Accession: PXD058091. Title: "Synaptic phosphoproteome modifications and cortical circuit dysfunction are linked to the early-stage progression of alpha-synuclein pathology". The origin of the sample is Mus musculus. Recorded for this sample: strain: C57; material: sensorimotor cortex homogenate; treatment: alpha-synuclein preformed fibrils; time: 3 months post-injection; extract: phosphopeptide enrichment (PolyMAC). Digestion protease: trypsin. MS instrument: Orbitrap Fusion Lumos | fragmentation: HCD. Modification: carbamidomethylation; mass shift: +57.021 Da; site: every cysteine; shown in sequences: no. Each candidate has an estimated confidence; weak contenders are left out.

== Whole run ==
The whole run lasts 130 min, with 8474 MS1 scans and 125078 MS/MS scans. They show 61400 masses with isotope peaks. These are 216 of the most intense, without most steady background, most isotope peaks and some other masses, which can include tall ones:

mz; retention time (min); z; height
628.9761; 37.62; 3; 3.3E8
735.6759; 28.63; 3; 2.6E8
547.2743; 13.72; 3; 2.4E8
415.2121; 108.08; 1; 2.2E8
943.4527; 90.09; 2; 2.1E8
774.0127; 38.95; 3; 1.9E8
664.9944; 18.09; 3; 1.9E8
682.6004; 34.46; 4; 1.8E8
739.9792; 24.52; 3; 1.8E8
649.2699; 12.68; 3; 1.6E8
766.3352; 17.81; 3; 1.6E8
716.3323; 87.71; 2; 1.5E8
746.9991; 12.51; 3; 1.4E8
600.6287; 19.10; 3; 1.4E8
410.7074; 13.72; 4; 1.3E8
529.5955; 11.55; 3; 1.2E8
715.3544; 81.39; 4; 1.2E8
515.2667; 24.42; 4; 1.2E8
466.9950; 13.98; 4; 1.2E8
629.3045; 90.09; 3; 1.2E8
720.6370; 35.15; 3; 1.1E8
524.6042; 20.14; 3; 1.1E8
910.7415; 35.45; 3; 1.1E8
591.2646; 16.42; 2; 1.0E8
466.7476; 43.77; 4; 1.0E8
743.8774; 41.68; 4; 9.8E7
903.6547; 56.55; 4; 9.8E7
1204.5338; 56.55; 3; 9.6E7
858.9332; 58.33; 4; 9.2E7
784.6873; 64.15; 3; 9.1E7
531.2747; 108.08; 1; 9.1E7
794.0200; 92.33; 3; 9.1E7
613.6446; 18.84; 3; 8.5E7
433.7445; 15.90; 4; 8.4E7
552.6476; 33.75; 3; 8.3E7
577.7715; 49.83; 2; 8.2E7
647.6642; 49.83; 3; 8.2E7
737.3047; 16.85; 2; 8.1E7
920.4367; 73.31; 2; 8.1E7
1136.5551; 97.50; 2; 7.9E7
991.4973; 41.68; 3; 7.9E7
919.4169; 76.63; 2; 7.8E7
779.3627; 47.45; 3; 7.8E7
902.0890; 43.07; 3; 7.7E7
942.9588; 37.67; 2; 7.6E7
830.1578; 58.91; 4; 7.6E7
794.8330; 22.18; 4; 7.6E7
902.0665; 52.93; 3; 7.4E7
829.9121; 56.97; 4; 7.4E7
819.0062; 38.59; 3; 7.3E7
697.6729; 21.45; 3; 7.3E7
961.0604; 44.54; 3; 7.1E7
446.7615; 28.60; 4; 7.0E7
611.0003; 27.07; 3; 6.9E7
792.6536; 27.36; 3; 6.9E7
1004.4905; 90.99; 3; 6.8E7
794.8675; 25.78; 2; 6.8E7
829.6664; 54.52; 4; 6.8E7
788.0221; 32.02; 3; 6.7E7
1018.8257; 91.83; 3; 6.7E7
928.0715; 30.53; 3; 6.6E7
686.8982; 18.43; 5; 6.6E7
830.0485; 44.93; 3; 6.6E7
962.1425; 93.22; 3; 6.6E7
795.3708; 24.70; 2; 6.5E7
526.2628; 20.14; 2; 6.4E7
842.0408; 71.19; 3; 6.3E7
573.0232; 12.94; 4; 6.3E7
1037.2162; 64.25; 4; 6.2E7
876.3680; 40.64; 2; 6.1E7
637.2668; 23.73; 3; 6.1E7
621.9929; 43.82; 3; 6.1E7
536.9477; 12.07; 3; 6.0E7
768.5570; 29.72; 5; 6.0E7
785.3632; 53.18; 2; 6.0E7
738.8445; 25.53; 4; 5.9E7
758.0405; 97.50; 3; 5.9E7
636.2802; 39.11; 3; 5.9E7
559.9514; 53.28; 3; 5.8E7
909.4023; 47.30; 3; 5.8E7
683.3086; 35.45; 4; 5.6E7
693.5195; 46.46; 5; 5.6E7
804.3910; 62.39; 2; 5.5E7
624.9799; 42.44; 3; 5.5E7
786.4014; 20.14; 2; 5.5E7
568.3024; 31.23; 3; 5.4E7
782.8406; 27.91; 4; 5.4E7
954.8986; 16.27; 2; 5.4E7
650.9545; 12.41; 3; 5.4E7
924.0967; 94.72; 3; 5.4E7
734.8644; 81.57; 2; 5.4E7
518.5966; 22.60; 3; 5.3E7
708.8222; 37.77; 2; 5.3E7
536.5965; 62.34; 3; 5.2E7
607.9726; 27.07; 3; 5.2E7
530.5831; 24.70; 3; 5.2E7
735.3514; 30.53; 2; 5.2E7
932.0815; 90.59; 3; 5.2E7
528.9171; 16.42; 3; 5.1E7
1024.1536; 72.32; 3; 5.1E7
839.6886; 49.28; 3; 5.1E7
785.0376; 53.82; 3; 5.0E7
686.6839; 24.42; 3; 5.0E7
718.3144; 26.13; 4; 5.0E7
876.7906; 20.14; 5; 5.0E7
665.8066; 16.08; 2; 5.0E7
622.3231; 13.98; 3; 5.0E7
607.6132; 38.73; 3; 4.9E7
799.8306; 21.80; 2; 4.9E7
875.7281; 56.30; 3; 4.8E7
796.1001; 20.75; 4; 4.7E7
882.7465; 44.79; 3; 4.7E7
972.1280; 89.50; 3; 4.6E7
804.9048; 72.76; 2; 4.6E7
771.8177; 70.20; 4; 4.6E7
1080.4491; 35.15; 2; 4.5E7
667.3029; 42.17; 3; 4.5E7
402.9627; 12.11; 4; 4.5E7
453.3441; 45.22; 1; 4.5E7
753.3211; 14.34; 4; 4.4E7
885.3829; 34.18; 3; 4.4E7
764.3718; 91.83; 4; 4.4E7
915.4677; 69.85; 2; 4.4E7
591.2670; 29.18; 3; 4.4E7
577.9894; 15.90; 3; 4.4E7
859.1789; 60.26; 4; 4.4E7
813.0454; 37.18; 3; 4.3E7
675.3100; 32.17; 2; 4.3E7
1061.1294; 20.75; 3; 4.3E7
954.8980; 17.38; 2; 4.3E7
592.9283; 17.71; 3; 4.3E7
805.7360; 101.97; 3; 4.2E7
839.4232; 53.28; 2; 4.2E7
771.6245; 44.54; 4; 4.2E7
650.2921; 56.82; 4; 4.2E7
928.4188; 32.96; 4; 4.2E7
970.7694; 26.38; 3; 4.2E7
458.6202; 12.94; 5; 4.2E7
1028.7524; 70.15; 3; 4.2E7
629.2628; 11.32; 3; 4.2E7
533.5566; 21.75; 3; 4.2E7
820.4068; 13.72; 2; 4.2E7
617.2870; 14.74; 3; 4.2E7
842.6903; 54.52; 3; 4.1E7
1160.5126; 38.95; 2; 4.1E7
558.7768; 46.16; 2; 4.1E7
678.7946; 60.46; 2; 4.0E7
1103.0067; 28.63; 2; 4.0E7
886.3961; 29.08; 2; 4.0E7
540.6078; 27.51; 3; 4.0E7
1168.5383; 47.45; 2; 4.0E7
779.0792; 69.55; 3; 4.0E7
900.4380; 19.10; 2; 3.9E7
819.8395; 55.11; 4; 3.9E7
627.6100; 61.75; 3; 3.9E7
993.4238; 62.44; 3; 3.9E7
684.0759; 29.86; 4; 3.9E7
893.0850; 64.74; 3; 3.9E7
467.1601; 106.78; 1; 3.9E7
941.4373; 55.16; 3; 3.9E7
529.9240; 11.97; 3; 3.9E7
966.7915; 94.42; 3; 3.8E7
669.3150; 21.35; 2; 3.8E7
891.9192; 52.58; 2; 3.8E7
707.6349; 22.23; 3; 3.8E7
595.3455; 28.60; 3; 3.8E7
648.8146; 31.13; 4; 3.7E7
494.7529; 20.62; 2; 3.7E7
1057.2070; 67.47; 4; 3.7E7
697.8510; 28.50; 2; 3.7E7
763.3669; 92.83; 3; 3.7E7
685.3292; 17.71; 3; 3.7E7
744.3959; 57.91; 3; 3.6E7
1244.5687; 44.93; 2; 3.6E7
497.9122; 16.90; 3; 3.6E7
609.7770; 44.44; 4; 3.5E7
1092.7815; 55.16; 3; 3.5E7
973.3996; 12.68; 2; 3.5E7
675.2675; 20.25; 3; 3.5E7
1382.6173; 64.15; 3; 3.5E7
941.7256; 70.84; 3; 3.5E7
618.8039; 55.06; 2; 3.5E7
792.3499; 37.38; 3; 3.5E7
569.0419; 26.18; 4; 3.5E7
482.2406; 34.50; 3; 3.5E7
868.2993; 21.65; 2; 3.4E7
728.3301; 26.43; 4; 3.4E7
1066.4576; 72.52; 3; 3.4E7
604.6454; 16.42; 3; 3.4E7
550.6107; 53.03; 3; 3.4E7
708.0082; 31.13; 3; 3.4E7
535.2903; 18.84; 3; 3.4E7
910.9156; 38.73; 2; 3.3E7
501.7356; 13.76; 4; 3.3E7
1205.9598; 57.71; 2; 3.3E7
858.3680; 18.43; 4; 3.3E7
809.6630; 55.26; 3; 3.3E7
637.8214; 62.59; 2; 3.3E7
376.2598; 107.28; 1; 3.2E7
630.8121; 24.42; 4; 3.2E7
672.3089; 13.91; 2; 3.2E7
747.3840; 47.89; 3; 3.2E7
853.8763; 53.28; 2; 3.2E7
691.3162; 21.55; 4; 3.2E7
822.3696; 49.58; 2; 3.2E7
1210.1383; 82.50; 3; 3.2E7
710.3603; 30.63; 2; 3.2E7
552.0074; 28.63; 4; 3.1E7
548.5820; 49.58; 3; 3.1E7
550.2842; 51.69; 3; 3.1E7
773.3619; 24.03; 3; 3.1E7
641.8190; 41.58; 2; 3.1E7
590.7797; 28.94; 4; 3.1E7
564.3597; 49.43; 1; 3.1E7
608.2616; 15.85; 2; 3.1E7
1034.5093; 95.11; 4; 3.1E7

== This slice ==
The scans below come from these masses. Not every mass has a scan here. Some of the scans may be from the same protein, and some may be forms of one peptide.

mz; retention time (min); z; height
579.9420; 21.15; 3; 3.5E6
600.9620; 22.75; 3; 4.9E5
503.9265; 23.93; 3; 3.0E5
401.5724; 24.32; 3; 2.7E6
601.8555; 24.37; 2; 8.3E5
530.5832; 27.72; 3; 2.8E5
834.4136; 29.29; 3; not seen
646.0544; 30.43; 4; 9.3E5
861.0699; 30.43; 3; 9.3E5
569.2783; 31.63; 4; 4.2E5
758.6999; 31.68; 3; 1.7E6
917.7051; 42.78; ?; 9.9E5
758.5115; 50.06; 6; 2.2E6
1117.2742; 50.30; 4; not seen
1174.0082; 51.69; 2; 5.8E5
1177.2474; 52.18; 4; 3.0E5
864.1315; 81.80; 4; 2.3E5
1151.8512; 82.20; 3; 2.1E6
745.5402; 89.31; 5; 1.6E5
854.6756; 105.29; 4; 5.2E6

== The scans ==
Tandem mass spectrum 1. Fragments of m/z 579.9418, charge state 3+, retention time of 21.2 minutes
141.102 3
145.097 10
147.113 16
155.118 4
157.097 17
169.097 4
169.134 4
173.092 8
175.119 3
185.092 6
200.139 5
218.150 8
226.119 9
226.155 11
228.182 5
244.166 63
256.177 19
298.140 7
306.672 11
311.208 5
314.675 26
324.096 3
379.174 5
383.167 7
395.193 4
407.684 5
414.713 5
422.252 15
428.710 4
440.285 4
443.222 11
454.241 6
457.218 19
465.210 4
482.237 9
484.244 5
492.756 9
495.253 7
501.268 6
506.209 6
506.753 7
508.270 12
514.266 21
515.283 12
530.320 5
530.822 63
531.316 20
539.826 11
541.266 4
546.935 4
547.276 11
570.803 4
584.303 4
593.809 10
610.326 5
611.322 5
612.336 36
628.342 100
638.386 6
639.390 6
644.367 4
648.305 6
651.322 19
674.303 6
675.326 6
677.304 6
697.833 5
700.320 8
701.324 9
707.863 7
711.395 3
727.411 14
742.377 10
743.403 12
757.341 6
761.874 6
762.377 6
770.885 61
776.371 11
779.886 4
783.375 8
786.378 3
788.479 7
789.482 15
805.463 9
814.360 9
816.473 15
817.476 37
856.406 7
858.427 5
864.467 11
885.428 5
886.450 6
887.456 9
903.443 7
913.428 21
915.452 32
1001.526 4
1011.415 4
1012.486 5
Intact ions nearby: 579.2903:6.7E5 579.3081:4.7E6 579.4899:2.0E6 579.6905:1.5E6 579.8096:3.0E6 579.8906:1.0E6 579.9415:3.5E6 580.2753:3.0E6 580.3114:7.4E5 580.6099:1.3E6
Putative IDs:
1) VGS[Phospho]LDNAHHVPGGGNVK - 99%
Protein: Microtubule-associated protein 2 (Map2, P20357)
Labelled peaks:
147.113	y1
628.342	y7
314.675	y7++
727.411	y8
864.467	y9
1001.526	y10
501.268	y10++
593.809	y12++
651.322	y13++
707.863	y14++
157.097	b2
324.096	b3
1011.415	b9
506.209	b9++
514.266	y6-NH3
611.322	y7-NH3
492.756	y10-NH3++
742.377	y15-H3PO4++
770.885	y16-H3PO4++
226.119	b3-H3PO4
776.371	b8-H3PO4
913.428	b9-H3PO4
457.218	b9-H3PO4++
506.753	b10-H3PO4++
697.833	b15-H3PO4++
547.276	precursor-H3PO4+++
383.167	PGGGN internal
482.237	PGGGNV internal

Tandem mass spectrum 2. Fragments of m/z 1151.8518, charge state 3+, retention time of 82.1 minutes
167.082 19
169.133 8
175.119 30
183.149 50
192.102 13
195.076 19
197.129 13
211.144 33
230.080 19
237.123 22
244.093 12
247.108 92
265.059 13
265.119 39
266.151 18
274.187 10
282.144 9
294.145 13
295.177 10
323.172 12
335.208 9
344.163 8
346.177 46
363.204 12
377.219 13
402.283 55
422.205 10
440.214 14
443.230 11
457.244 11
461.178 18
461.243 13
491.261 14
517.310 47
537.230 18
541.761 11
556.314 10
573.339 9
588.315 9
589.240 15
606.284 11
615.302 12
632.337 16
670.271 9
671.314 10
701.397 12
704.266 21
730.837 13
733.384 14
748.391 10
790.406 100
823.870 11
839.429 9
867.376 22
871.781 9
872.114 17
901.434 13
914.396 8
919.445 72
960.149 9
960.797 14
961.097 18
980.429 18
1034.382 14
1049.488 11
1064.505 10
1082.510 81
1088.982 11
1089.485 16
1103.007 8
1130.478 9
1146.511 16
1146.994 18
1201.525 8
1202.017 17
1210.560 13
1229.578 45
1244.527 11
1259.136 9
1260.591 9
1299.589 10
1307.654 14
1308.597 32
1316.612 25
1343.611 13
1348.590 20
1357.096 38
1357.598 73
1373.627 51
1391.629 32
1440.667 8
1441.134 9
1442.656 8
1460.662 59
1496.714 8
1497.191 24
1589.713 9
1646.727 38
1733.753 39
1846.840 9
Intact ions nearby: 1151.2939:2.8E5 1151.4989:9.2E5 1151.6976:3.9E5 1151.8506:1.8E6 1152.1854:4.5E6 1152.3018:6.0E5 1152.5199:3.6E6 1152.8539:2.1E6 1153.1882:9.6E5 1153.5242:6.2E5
Putative IDs:
1) YTVPLPS[Phospho]PVQDSENLSGESGSFYEGTDDKVR - 98%
Protein: Microtubule-associated protein 2 (Map2, P20357)
Labelled peaks:
175.119	y1
274.187	y2
402.283	y3
517.310	y4
632.337	y5
733.384	y6
790.406	y7
919.445	y8
1082.510	y9
541.761	y9++
1229.578	y10
1316.612	y11
1373.627	y12
1460.662	y13
730.837	y13++
1589.713	y14
1646.727	y15
823.870	y15++
1733.753	y16
867.376	y16++
1846.840	y17
1088.982	y20++
1146.511	y21++
1308.597	y24++
265.119	b2
461.243	b4
901.434	y8-H2O
1064.505	y9-H2O
606.284	y10-H2O++
1299.589	y11-NH3
1442.656	y13-H2O
1201.525	y22-H2O++
1202.017	y22-NH3++
1391.629	y26-H3PO4++
247.108	b2-H2O
346.177	b3-H2O
443.230	b4-H2O
556.314	b5-H2O
237.123	a2
169.133	VP-CO internal
183.149	PL-CO internal
197.129	VP internal
211.144	PL internal
244.093	QD internal
265.059	PS[Phospho] internal
440.214	PVQD internal
461.178	PS[Phospho]PV internal
589.240	PS[Phospho]PVQ internal
671.314	PLPS[Phospho]PV internal
704.266	PS[Phospho]PVQD internal
1089.485	y20++ iso1

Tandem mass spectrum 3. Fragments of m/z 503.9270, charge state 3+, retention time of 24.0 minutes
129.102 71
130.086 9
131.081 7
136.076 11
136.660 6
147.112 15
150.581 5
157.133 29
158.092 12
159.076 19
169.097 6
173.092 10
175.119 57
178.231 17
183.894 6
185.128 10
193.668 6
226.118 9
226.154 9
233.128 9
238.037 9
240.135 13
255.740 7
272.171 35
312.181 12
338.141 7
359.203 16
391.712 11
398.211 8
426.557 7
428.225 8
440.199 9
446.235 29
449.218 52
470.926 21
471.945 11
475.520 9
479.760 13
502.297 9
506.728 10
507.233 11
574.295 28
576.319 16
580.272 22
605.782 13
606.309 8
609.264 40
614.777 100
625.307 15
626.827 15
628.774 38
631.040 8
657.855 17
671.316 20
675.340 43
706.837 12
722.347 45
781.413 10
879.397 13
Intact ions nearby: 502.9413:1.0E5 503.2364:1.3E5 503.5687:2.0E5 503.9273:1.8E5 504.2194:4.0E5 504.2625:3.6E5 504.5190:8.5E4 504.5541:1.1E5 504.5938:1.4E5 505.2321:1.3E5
Putative IDs:
1) VDHGAEIITQSPSR - 99%
Protein: Microtubule-associated protein 2 (Map2, P20357)
Labelled peaks:
175.119	y1
359.203	y3
446.235	y4
574.295	y5
675.340	y6
609.264	b6
722.347	b7
158.092	y1-NH3
428.225	y4-H2O

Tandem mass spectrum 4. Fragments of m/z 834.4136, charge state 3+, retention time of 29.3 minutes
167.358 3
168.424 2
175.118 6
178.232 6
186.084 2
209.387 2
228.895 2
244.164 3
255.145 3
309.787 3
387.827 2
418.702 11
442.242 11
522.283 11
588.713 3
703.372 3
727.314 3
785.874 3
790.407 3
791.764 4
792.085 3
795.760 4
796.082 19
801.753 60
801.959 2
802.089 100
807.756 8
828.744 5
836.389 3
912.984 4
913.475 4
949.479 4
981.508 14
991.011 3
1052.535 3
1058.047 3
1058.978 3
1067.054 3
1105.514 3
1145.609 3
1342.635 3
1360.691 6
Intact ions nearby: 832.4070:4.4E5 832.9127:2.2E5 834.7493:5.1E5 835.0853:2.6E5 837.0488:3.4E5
Putative IDs:
1) ARVDHGAEIITQS[Phospho]PSRSSVASPR - 75%
2) ARVDHGAEIIT[Phospho]QSPSRSSVASPR - 10%
The site of the modification is ambiguous.
Protein: Microtubule-associated protein 2 (Map2, P20357)
Labelled peaks (top candidate):
175.118	y1
703.372	y7
522.283	y10++
442.242	b4
836.389	b8
418.702	b8++
949.479	b9
255.145	y2-NH3
912.984	y18-H3PO4++
981.508	y19-H3PO4++
1145.609	b11-H2O
1360.691	b13-H3PO4
801.753	precursor-H3PO4+++
828.744	precursor-NH3+++
802.089	precursor-H3PO4+++ iso1

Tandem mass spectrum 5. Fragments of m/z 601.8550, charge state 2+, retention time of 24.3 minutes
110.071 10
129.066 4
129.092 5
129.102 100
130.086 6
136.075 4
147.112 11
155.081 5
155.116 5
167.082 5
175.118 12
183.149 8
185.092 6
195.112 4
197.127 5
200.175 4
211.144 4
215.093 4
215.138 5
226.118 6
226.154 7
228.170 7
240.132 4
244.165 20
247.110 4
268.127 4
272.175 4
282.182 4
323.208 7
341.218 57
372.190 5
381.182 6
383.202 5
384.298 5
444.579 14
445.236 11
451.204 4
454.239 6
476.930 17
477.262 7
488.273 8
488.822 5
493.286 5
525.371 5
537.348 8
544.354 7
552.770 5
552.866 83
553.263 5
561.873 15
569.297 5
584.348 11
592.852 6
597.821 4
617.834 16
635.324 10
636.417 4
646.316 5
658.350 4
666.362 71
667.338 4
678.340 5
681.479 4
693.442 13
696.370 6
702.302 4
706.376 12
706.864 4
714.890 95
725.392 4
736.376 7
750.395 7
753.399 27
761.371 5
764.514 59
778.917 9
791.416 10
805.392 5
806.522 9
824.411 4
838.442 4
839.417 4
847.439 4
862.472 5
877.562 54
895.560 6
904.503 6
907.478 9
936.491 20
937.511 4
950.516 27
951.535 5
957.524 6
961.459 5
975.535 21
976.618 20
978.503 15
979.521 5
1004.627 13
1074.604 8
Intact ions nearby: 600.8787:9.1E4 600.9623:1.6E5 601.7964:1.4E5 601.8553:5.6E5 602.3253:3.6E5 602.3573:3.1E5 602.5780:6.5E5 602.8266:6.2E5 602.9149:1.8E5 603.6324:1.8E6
Putative IDs:
1) KVAIIRT[Phospho]PPK - 99%
Protein: Microtubule-associated protein 2 (Map2, P20357)
Labelled peaks:
147.112	y1
244.165	y2
341.218	y3
678.340	y5
791.416	y6
904.503	y7
975.535	y8
488.273	y8++
1074.604	y9
228.170	b2
525.371	b5
681.479	b6
129.102	y1-H2O
130.086	y1-NH3
226.154	y2-H2O
323.208	y3-H2O
693.442	y6-H3PO4
806.522	y7-H3PO4
877.562	y8-H3PO4
957.524	y8-H2O
976.618	y9-H3PO4
488.822	y9-H3PO4++
211.144	b2-NH3
282.182	b3-NH3
764.514	b7-H3PO4
200.175	a2
552.866	precursor-H3PO4++
592.852	precursor-H2O++
451.204	IRT[Phospho] internal

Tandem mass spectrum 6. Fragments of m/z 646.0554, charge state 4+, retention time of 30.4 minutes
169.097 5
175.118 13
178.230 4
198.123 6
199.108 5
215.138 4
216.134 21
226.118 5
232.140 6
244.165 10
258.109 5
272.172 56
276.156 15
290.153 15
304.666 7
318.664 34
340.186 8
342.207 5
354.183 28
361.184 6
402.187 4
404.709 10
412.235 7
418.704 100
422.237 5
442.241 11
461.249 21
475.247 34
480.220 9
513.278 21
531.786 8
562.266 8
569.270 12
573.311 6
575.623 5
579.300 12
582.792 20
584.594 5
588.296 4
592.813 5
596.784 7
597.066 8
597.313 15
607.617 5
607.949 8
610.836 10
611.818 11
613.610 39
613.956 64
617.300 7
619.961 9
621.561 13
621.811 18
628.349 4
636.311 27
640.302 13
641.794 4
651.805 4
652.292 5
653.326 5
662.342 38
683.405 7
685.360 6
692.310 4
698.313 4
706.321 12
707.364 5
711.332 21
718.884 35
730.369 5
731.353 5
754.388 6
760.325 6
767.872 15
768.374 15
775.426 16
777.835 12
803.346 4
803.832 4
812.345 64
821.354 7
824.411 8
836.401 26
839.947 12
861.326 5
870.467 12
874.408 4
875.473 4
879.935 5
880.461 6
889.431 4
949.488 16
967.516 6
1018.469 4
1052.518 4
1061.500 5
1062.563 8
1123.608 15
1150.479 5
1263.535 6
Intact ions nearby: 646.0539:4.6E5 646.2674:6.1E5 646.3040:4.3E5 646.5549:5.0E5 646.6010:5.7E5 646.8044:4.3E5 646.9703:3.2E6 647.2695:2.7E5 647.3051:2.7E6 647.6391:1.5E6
Putative IDs:
1) ARVDHGAEIITQS[Phospho]PSRSSVAS[Phospho]PR - 85%
2) ARVDHGAEIIT[Phospho]QSPSRSSVAS[Phospho]PR - 10%
The site of the modification is ambiguous.
Protein: Microtubule-associated protein 2 (Map2, P20357)
Labelled peaks (top candidate):
175.118	y1
272.172	y2
562.266	y10++
760.325	y13++
442.241	b4
579.300	b5
290.153	b5++
318.664	b6++
707.364	b7
354.183	b7++
836.401	b8
418.704	b8++
949.488	b9
475.247	b9++
1062.563	b10
531.786	b10++
412.235	y4-H3PO4
685.360	y7-H3PO4
513.278	y10-H3PO4++
711.332	y13-H3PO4++
767.872	y14-H3PO4++
824.411	y15-H3PO4++
573.311	b11-H2O++
621.561	precursor-H3PO4++++
641.794	precursor-NH3++++
215.138	IT internal
258.109	GAE internal
621.811	precursor-H3PO4++++ iso1
768.374	y14-H3PO4++ iso1

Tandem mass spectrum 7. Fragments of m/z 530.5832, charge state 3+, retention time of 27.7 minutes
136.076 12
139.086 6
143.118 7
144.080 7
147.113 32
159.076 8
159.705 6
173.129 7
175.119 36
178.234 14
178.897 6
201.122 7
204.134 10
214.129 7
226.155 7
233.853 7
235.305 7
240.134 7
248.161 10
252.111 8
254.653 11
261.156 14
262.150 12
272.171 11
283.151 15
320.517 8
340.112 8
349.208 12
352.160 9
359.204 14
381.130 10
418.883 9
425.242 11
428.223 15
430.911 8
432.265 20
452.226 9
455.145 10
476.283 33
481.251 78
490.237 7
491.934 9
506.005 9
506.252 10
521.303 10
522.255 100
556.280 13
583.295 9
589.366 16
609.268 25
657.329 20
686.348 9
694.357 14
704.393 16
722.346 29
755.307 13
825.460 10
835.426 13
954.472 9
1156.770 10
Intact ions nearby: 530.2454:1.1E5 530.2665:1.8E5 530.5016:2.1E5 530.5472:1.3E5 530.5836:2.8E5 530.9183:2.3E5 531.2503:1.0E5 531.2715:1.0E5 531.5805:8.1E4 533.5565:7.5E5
Against scan 3, the neutral mass is about 79.97 Da heavier. Shared peaks include that scan's b6, b7, y1 and y3. Shifted by that mass: that scan's y6 to 755.307.
Putative IDs:
1) VDHGAEIITQS[Phospho]PSR - 99%
Protein: Microtubule-associated protein 2 (Map2, P20357)
Labelled peaks:
175.119	y1
262.150	y2
359.204	y3
755.307	y6
352.160	b3
609.268	b6
722.346	b7
835.426	b8
428.223	y4-H3PO4
556.280	y5-H3PO4
657.329	y6-H3PO4

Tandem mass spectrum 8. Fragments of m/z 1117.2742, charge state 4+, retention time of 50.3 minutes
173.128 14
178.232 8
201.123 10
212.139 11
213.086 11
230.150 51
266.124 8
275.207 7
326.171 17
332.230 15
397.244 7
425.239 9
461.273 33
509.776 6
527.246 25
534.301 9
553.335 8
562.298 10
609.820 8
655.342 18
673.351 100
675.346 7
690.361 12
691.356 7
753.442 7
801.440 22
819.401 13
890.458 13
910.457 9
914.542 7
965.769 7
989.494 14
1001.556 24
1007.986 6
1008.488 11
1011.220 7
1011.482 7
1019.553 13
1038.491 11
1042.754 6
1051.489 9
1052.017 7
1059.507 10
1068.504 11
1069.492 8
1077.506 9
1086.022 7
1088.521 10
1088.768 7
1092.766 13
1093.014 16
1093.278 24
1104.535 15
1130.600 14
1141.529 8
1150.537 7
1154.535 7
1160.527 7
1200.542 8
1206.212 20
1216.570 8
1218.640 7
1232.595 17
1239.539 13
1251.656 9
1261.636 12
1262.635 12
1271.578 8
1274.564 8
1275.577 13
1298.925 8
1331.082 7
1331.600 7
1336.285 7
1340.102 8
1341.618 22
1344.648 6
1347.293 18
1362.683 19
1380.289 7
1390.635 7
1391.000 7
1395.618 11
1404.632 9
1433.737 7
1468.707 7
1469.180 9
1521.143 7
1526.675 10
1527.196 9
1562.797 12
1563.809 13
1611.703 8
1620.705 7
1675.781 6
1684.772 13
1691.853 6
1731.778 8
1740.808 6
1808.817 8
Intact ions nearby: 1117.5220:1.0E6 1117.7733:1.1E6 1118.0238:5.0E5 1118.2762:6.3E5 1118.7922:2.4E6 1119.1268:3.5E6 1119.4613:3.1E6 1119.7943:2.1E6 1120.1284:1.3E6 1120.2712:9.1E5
Putative IDs:
1) VTKPDLVHQEAVDKEESYES[Phospho]SGEHESLTMESLKPDEGKK - 65%
2) VTKPDLVHQEAVDKEESYESS[Phospho]GEHESLTMESLKPDEGKK - 30%
3) VTKPDLVHQEAVDKEES[Phospho]YESSGEHESLTMESLKPDEGKK - 5%
The site of the modification is ambiguous.
Protein: Microtubule-associated protein 2 (Map2, P20357)
Labelled peaks (top candidate):
275.207	y2
332.230	y3
461.273	y4
673.351	y6
801.440	y7
914.542	y8
1001.556	y9
1130.600	y10
1261.636	y11
1362.683	y12
1562.797	y14
1691.853	y15
1007.986	y18++
1051.489	y19++
1271.578	y33+++
201.123	b2
753.442	b7
509.776	b9++
1218.640	b11
609.820	b11++
655.342	y6-H2O
1086.022	y20-H3PO4++
1150.537	y21-H3PO4++
1275.577	y23-H3PO4++
1340.102	y24-H3PO4++
1404.632	y25-H3PO4++
1675.781	y30-H3PO4++
173.128	a2
1092.766	precursor-H3PO4++++
326.171	PDL internal
425.239	PDLV internal
527.246	PDEGK internal
562.298	PDLVH internal
1008.488	y18++ iso1
1093.014	precursor-H3PO4++++ iso1
1262.635	y11 iso1
1563.809	y14 iso1

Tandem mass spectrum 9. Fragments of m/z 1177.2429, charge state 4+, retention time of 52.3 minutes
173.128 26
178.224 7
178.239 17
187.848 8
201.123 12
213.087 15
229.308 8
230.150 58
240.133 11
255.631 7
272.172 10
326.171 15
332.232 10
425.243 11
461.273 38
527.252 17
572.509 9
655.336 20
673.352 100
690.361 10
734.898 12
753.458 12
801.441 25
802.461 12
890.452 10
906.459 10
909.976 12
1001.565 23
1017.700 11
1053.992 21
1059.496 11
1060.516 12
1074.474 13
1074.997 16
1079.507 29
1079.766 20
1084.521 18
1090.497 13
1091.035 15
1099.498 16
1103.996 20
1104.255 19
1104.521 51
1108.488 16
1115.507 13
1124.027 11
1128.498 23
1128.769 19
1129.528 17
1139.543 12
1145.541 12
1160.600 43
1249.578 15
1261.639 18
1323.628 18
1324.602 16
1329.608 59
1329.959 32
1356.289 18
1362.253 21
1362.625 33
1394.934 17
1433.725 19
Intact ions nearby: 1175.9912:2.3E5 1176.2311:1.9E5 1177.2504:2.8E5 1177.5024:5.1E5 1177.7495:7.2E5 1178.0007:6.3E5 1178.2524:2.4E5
Putative IDs:
1) VTKPDLVHQEAVDKEESY[Phospho]ES[Phospho]S[Phospho]GEHES[Phospho]LTMESLKPDEGKK - 10%
2) VTKPDLVHQEAVDKEES[Phospho]YES[Phospho]S[Phospho]GEHES[Phospho]LTMESLKPDEGKK - 10%
3) VTKPDLVHQEAVDKEESY[Phospho]ESS[Phospho]GEHES[Phospho]LT[Phospho]MESLKPDEGKK - 10%
4) VTKPDLVHQEAVDKEESY[Phospho]ES[Phospho]SGEHES[Phospho]LT[Phospho]MESLKPDEGKK - 10%
5) something else - 60%
The site of the modification is ambiguous.
Protein: Microtubule-associated protein 2 (Map2, P20357), if the peptide is right
Labelled peaks (top candidate):
332.232	y3
461.273	y4
673.352	y6
801.441	y7
1001.565	y9
1261.639	y11
201.123	b2
753.458	b7
909.976	b16++
1074.997	b18++
655.336	y6-H2O
173.128	a2
326.171	PDL internal
425.243	PDLV internal
690.361	PDLVHQ internal

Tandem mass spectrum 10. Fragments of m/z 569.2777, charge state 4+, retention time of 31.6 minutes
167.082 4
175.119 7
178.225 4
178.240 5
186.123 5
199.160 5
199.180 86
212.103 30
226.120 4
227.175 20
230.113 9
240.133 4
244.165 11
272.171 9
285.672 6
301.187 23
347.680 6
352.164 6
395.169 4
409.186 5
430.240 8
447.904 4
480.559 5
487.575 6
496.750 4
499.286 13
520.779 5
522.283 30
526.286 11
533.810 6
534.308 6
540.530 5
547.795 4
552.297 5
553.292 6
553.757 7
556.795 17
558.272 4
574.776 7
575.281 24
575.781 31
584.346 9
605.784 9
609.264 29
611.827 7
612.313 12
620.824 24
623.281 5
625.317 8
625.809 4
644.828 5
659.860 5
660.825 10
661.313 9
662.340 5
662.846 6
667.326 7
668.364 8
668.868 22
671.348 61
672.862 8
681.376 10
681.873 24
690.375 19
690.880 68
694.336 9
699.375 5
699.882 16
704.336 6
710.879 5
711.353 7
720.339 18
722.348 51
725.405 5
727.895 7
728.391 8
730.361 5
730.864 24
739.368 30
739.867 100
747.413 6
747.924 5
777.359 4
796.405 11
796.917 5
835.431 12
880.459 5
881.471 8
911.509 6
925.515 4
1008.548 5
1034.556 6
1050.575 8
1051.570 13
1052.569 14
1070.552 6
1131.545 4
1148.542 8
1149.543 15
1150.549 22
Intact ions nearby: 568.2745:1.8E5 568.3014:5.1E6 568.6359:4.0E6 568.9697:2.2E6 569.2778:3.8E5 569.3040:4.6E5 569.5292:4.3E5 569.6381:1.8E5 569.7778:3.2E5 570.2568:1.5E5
Relative to scan 7, the neutral mass is about 684.35 Da heavier. Shared peaks include scan 7's b3, b6, b7, b8 and y1.
Putative IDs:
1) VDHGAEIITQS[Phospho]PSRSSVASPR - 95%
Protein: Microtubule-associated protein 2 (Map2, P20357)
Labelled peaks:
175.119	y1
272.171	y2
430.240	y4
522.283	y10++
605.784	y11++
720.339	y13++
480.559	y13+++
352.164	b3
409.186	b4
609.264	b6
722.348	b7
835.431	b8
556.795	y11-H3PO4++
620.824	y12-H3PO4++
671.348	y13-H3PO4++
727.895	y14-H3PO4++
704.336	b7-H2O
777.359	b14-H2O++
395.169	HGAE internal
728.391	y14-H3PO4++ iso1

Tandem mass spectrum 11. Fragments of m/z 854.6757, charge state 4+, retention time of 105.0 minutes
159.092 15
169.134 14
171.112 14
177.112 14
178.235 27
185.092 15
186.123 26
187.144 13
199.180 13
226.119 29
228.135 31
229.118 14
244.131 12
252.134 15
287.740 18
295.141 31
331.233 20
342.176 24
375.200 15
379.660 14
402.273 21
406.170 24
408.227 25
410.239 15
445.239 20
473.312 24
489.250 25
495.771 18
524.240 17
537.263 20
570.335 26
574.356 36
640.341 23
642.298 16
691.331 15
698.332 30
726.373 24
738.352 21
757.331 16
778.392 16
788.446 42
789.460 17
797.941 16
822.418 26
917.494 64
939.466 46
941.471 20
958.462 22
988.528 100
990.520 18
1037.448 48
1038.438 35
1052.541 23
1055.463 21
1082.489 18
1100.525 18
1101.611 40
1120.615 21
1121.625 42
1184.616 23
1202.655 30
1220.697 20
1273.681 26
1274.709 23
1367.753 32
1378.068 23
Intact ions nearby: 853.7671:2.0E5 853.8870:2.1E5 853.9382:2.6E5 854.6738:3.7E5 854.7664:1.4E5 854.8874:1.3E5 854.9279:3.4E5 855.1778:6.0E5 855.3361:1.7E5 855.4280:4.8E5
Putative IDs:
1) RLSNVSSS[Phospho]GSINLLES[Phospho]PQLATLAEDVTAALAK - 25%
2) RLSNVSS[Phospho]SGSINLLES[Phospho]PQLATLAEDVTAALAK - 25%
3) RLSNVS[Phospho]SSGSINLLES[Phospho]PQLATLAEDVTAALAK - 20%
4) RLSNVSSSGS[Phospho]INLLES[Phospho]PQLATLAEDVTAALAK - 10%
5) something else - 20%
The site of the modification is ambiguous.
Protein: Microtubule-associated protein 2 (Map2, P20357)
Labelled peaks (top candidate):
331.233	y3
402.273	y4
473.312	y5
574.356	y6
788.446	y8
917.494	y9
988.528	y10
1101.611	y11
1202.655	y12
1273.681	y13
570.335	b5
1055.463	b10
698.332	b13++
797.941	y16-NH3++
640.341	b6-NH3
1037.448	b10-H2O
1038.438	b10-NH3
1184.616	b12-H3PO4
410.239	PQLA internal

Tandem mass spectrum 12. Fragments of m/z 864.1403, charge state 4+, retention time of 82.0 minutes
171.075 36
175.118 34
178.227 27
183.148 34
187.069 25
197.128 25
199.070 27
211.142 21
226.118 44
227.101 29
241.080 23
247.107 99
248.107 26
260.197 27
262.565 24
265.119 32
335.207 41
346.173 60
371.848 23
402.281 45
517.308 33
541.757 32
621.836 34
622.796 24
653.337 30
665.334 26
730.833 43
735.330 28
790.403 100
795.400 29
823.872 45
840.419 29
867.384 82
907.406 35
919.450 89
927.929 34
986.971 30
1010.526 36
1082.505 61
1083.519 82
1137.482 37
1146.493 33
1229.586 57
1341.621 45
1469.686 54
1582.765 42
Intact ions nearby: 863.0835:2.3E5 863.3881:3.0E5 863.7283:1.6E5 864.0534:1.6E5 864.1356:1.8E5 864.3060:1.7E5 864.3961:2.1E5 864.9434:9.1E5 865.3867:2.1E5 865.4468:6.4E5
The same neutral mass as scan 2, at another charge and at about the same time. Shared peaks include that scan's y8, y9, y9++, y10, y13++, y15++, y16++ and y21++.
Putative IDs:
1) YTVPLPS[Phospho]PVQDSENLSGESGSFYEGTDDKVR - 75%
2) YTVPLPSPVQDS[Phospho]ENLSGESGSFYEGTDDKVR - 10%
3) something else - 15%
The site of the modification is ambiguous.
Protein: Microtubule-associated protein 2 (Map2, P20357)
Labelled peaks (top candidate):
175.118	y1
402.281	y3
517.308	y4
790.403	y7
919.450	y8
1082.505	y9
541.757	y9++
1229.586	y10
730.833	y13++
823.872	y15++
867.384	y16++
1146.493	y21++
265.119	b2
1137.482	y21-H2O++
247.107	b2-H2O
346.173	b3-H2O
183.148	PL-CO internal
187.069	GE internal
197.128	VP internal
211.142	PL internal

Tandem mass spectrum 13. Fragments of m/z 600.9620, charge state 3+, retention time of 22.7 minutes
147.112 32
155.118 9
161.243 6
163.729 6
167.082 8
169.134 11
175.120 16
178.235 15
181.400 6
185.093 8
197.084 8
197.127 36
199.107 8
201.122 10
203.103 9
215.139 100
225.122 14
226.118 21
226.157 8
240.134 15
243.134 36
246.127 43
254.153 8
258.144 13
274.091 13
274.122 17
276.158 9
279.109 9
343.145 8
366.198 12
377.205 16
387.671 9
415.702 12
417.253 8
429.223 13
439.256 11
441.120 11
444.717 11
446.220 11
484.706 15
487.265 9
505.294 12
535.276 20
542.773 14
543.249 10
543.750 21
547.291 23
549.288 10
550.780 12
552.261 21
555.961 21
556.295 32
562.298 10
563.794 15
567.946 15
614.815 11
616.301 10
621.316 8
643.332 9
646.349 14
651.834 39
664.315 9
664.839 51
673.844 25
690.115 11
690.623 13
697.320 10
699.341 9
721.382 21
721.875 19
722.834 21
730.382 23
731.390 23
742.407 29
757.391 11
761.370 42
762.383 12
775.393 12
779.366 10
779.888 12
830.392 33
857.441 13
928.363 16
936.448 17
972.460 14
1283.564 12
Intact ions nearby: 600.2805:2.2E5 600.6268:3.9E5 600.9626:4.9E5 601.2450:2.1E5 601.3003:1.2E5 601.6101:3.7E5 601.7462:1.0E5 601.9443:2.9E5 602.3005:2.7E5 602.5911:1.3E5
Putative IDs:
1) ELITTKDTS[Phospho]PEKTEK at M+1 - 55%
2) ELITT[Phospho]KDTSPEKTEK at M+1 - 15%
3) ELITTKDT[Phospho]SPEKTEK at M+1 - 15%
4) ELIT[Phospho]TKDTSPEKTEK at M+1 - 10%
The site of the modification is ambiguous.
Protein: Microtubule-associated protein 2 (Map2, P20357)
Labelled peaks (top candidate):
147.112	y1
276.158	y2
377.205	y3
505.294	y4
731.390	y6
366.198	y6++
722.834	y12++
779.366	y13++
243.134	b2
258.144	y2-H2O
673.844	y12-H3PO4++
730.382	y13-H3PO4++
225.122	b2-H2O
439.256	b4-H2O
215.139	a2
446.220	TTKD internal

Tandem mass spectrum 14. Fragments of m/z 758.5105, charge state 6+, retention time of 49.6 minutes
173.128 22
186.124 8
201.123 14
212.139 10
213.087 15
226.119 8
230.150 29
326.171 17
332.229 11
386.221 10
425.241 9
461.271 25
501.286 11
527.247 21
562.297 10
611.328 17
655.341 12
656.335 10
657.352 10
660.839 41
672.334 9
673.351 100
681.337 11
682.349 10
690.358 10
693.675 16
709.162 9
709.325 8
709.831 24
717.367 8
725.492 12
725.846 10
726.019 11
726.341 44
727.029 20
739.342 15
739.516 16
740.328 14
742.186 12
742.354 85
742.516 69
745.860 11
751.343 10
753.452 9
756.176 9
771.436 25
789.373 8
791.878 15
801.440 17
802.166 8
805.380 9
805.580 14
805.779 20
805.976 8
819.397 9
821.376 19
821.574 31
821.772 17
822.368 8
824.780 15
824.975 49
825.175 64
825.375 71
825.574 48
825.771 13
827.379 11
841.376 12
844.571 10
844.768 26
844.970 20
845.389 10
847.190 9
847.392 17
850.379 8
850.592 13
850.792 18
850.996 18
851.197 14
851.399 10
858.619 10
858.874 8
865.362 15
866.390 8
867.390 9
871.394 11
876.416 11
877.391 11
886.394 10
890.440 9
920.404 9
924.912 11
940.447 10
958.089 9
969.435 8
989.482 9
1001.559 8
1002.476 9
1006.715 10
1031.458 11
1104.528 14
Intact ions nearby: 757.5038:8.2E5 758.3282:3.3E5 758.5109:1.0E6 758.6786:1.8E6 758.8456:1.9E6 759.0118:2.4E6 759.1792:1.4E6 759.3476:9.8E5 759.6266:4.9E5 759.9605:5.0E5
Putative IDs: not identified

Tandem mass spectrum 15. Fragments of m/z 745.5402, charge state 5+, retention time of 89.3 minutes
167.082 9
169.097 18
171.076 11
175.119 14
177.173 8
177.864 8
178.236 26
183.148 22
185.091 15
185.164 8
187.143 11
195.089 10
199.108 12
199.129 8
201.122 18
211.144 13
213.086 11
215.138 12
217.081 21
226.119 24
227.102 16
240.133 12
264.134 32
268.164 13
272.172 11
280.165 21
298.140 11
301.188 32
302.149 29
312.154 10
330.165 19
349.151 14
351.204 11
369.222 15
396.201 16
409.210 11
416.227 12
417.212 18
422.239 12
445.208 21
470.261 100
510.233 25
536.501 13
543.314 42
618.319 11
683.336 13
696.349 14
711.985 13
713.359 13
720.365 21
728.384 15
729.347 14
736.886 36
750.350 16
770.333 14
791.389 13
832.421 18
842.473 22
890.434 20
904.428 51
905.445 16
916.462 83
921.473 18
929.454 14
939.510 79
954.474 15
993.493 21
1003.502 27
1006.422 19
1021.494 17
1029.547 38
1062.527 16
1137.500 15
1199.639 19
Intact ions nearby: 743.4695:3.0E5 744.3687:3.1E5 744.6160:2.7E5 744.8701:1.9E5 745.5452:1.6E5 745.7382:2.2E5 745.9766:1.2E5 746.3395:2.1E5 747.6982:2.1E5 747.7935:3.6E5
Putative IDs:
1) GHDLSPLASDILTNTSGSMDEGDDY[Phospho]LPPTTPAVEK - 35%
2) GHDLSPLAS[Phospho]DILTNTSGSMDEGDDYLPPTTPAVEK - 15%
3) something else - 50%
The site of the modification is ambiguous.
Protein: Microtubule-associated protein 2 (Map2, P20357), if the peptide is right
Labelled peaks (top candidate):
543.314	y5
842.473	y8
939.510	y9
470.261	y9++
195.089	b2
510.233	b5
720.365	b7
791.389	b8
396.201	b8++
728.384	y7-NH3
268.164	PAV internal

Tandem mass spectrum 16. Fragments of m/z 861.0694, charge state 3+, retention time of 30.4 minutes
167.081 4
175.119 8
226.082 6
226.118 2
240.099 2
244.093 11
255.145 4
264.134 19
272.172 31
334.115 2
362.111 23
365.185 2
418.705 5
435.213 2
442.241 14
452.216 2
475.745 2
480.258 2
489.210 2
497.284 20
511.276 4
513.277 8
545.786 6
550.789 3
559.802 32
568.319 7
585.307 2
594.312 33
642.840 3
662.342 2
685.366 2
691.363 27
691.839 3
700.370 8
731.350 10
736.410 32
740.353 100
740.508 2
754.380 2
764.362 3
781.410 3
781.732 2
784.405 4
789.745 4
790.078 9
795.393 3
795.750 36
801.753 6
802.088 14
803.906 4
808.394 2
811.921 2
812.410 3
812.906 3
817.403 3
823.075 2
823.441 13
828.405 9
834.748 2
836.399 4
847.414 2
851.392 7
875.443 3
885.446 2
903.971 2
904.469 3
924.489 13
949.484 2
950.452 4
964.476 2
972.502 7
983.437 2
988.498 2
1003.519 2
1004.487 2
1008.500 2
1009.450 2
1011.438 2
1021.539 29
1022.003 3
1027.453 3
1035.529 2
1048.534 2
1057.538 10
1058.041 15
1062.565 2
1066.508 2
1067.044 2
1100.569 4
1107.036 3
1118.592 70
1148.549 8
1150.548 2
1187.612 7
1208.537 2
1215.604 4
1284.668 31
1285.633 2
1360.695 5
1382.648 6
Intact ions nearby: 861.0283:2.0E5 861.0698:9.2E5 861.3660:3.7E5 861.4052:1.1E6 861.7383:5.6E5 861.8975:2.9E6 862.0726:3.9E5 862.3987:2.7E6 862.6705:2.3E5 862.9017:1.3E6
Same neutral mass as scan 6, at another charge and at about the same time. The peaks in common include scan 6's b4, b8, b8++, b9, b10, y1 and y2.
Putative IDs:
1) ARVDHGAEIITQS[Phospho]PSRSSVAS[Phospho]PR - 50%
2) ARVDHGAEIITQS[Phospho]PSRS[Phospho]SVASPR - 10%
3) ARVDHGAEIIT[Phospho]QSPSRSSVAS[Phospho]PR - 10%
4) ARVDHGAEIITQS[Phospho]PS[Phospho]RSSVASPR - 10%
5) something else - 20%
The site of the modification is ambiguous.
Protein: Microtubule-associated protein 2 (Map2, P20357), if the peptide is right
Labelled peaks (top candidate):
175.119	y1
272.172	y2
442.241	b4
836.399	b8
418.705	b8++
949.484	b9
1062.565	b10
255.145	y2-NH3
685.366	y7-H3PO4
1009.450	y9-NH3
513.277	y10-H3PO4++
1360.695	b13-H3PO4
828.405	precursor-H3PO4+++

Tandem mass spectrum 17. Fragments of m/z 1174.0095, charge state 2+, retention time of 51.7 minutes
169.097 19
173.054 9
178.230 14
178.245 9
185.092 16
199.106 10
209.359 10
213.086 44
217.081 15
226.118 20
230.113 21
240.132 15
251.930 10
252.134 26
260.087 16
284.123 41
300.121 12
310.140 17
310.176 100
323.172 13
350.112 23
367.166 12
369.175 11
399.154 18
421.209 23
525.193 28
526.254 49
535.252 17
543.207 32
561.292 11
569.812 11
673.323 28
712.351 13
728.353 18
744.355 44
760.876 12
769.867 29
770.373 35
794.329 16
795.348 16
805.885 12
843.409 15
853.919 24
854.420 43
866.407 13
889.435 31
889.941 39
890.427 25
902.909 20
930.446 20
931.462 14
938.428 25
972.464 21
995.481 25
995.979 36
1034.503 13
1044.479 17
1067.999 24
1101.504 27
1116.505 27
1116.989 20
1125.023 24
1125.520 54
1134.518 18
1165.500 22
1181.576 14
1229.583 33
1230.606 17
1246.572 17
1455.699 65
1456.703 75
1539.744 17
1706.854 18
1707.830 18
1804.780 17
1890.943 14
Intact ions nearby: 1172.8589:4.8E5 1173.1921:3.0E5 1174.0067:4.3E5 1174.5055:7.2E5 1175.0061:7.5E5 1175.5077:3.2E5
Putative IDs:
1) DGSPDAPAT[Phospho]PEKEEVAFSEYK - 99%
Protein: Microtubule-associated protein 2 (Map2, P20357)
Labelled peaks:
310.176	y2
526.254	y4
673.323	y5
744.355	y6
843.409	y7
972.464	y8
1101.504	y9
1229.583	y10
1455.699	y12
728.353	y12++
1804.780	y15
902.909	y15++
938.428	y16++
1044.479	y18++
1116.505	y20++
173.054	b2
260.087	b3
543.207	b6
421.209	y3-H2O
769.867	y13-H3PO4++
1706.854	y15-H3PO4
853.919	y15-H3PO4++
889.435	y16-H3PO4++
995.481	y18-H3PO4++
525.193	b6-H2O
794.329	b9-H3PO4
1125.023	precursor-H3PO4++
1165.500	precursor-NH3++
169.097	AP internal
185.092	SP internal
213.086	PD internal
217.081	SE internal
240.132	APA internal
284.123	PDA internal
300.121	SPD internal
350.112	PAT[Phospho] internal
712.351	PEKEEV internal
770.373	y13-H3PO4++ iso1
854.420	y15-H3PO4++ iso1
889.941	y16-H3PO4++ iso1
995.979	y18-H3PO4++ iso1
1125.520	precursor-H3PO4++ iso1
1456.703	y12 iso1

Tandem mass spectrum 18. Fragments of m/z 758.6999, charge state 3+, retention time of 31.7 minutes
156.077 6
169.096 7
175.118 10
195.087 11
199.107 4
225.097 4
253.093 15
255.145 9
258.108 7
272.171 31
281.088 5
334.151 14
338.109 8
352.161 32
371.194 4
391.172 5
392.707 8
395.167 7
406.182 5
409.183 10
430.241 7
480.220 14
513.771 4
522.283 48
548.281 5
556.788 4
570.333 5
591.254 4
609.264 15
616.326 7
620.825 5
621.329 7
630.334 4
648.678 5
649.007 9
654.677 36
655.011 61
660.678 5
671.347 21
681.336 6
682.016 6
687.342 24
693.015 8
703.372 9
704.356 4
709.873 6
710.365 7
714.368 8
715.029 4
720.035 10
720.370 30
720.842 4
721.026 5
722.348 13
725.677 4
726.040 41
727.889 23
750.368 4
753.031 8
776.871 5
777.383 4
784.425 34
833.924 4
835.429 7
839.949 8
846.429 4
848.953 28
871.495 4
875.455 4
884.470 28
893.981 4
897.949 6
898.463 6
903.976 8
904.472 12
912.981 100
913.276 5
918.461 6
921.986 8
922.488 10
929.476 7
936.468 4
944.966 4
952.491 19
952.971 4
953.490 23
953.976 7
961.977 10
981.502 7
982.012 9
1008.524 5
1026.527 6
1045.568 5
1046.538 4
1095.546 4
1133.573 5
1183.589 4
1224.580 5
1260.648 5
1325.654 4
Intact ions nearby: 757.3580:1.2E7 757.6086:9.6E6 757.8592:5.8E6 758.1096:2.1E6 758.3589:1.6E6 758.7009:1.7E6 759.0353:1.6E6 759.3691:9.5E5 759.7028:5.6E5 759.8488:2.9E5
The same neutral mass as scan 10, at another charge and at about the same time. The peaks in common include scan 10's b4, b6, b7, b8, y1, y2, y4 and y10++.
Putative IDs:
1) VDHGAEIITQS[Phospho]PSRSSVASPR - 98%
Protein: Microtubule-associated protein 2 (Map2, P20357)
Labelled peaks:
175.118	y1
272.171	y2
430.241	y4
703.372	y7
522.283	y10++
776.871	y14++
897.949	y16++
961.977	y18++
725.677	y20+++
352.161	b3
409.183	b4
480.220	b5
609.264	b6
722.348	b7
835.429	b8
255.145	y2-NH3
929.476	y9-NH3
1026.527	y10-NH3
513.771	y10-NH3++
556.788	y11-H3PO4++
620.825	y12-H3PO4++
671.347	y13-H3PO4++
727.889	y14-H3PO4++
784.425	y15-H3PO4++
848.953	y16-H3PO4++
884.470	y17-H3PO4++
912.981	y18-H3PO4++
981.502	y19-H3PO4++
334.151	b3-H2O
391.172	b4-H2O
591.254	b6-H2O
918.461	b9-H2O
952.971	b19-H3PO4++
726.040	precursor-H3PO4+++
753.031	precursor-NH3+++
195.087	HG internal
225.097	DH-CO internal
253.093	DH internal
258.108	GAE internal
371.194	GAEI internal
395.167	HGAE internal
621.329	y12-H3PO4++ iso1
982.012	y19-H3PO4++ iso1

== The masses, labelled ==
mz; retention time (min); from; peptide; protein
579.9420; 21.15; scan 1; VGS[Phospho]LDNAHHVPGGGNVK; Map2
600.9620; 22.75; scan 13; ELITTKDTS[Phospho]PEKTEK at M+1 (site uncertain); Map2
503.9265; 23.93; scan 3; VDHGAEIITQSPSR; Map2
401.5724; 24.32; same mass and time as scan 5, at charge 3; KVAIIRT[Phospho]PPK; Map2
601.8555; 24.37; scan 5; KVAIIRT[Phospho]PPK; Map2
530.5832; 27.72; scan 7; VDHGAEIITQS[Phospho]PSR; Map2
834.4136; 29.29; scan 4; ARVDHGAEIITQS[Phospho]PSRSSVASPR (site uncertain); Map2
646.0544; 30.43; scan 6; ARVDHGAEIITQS[Phospho]PSRSSVAS[Phospho]PR (site uncertain); Map2
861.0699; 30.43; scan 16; ARVDHGAEIITQS[Phospho]PSRSSVAS[Phospho]PR (uncertain); Map2, if the peptide is right
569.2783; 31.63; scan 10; VDHGAEIITQS[Phospho]PSRSSVASPR; Map2
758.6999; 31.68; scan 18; VDHGAEIITQS[Phospho]PSRSSVASPR; Map2
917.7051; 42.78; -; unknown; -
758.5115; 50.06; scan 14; unknown; -
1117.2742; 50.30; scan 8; VTKPDLVHQEAVDKEESYES[Phospho]SGEHESLTMESLKPDEGKK (site uncertain); Map2
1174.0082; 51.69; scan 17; DGSPDAPAT[Phospho]PEKEEVAFSEYK; Map2
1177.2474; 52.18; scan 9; VTKPDLVHQEAVDKEESY[Phospho]ES[Phospho]S[Phospho]GEHES[Phospho]LTMESLKPDEGKK (only a guess); Map2, if the peptide is right
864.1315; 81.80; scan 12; YTVPLPS[Phospho]PVQDSENLSGESGSFYEGTDDKVR (site uncertain); Map2
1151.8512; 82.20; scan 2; YTVPLPS[Phospho]PVQDSENLSGESGSFYEGTDDKVR; Map2
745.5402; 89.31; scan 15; GHDLSPLASDILTNTSGSMDEGDDY[Phospho]LPPTTPAVEK (only a guess); Map2, if the peptide is right
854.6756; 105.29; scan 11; RLSNVSSS[Phospho]GSINLLES[Phospho]PQLATLAEDVTAALAK (site uncertain); Map2

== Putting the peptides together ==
- Scans 1, 2, 3, 4, 5, 6, 7, 8, 10, 11, 12, 13, 17 and 18: 10 peptides of Microtubule-associated protein 2 (Map2, P20357). These scans cover residues 877-907, 1005-1019, 1120-1158, 1350-1370, 1644-1653, 1741-1757 and 1771-1825 of its 1828 residues. Scans 9, 15 and 16 may belong here too.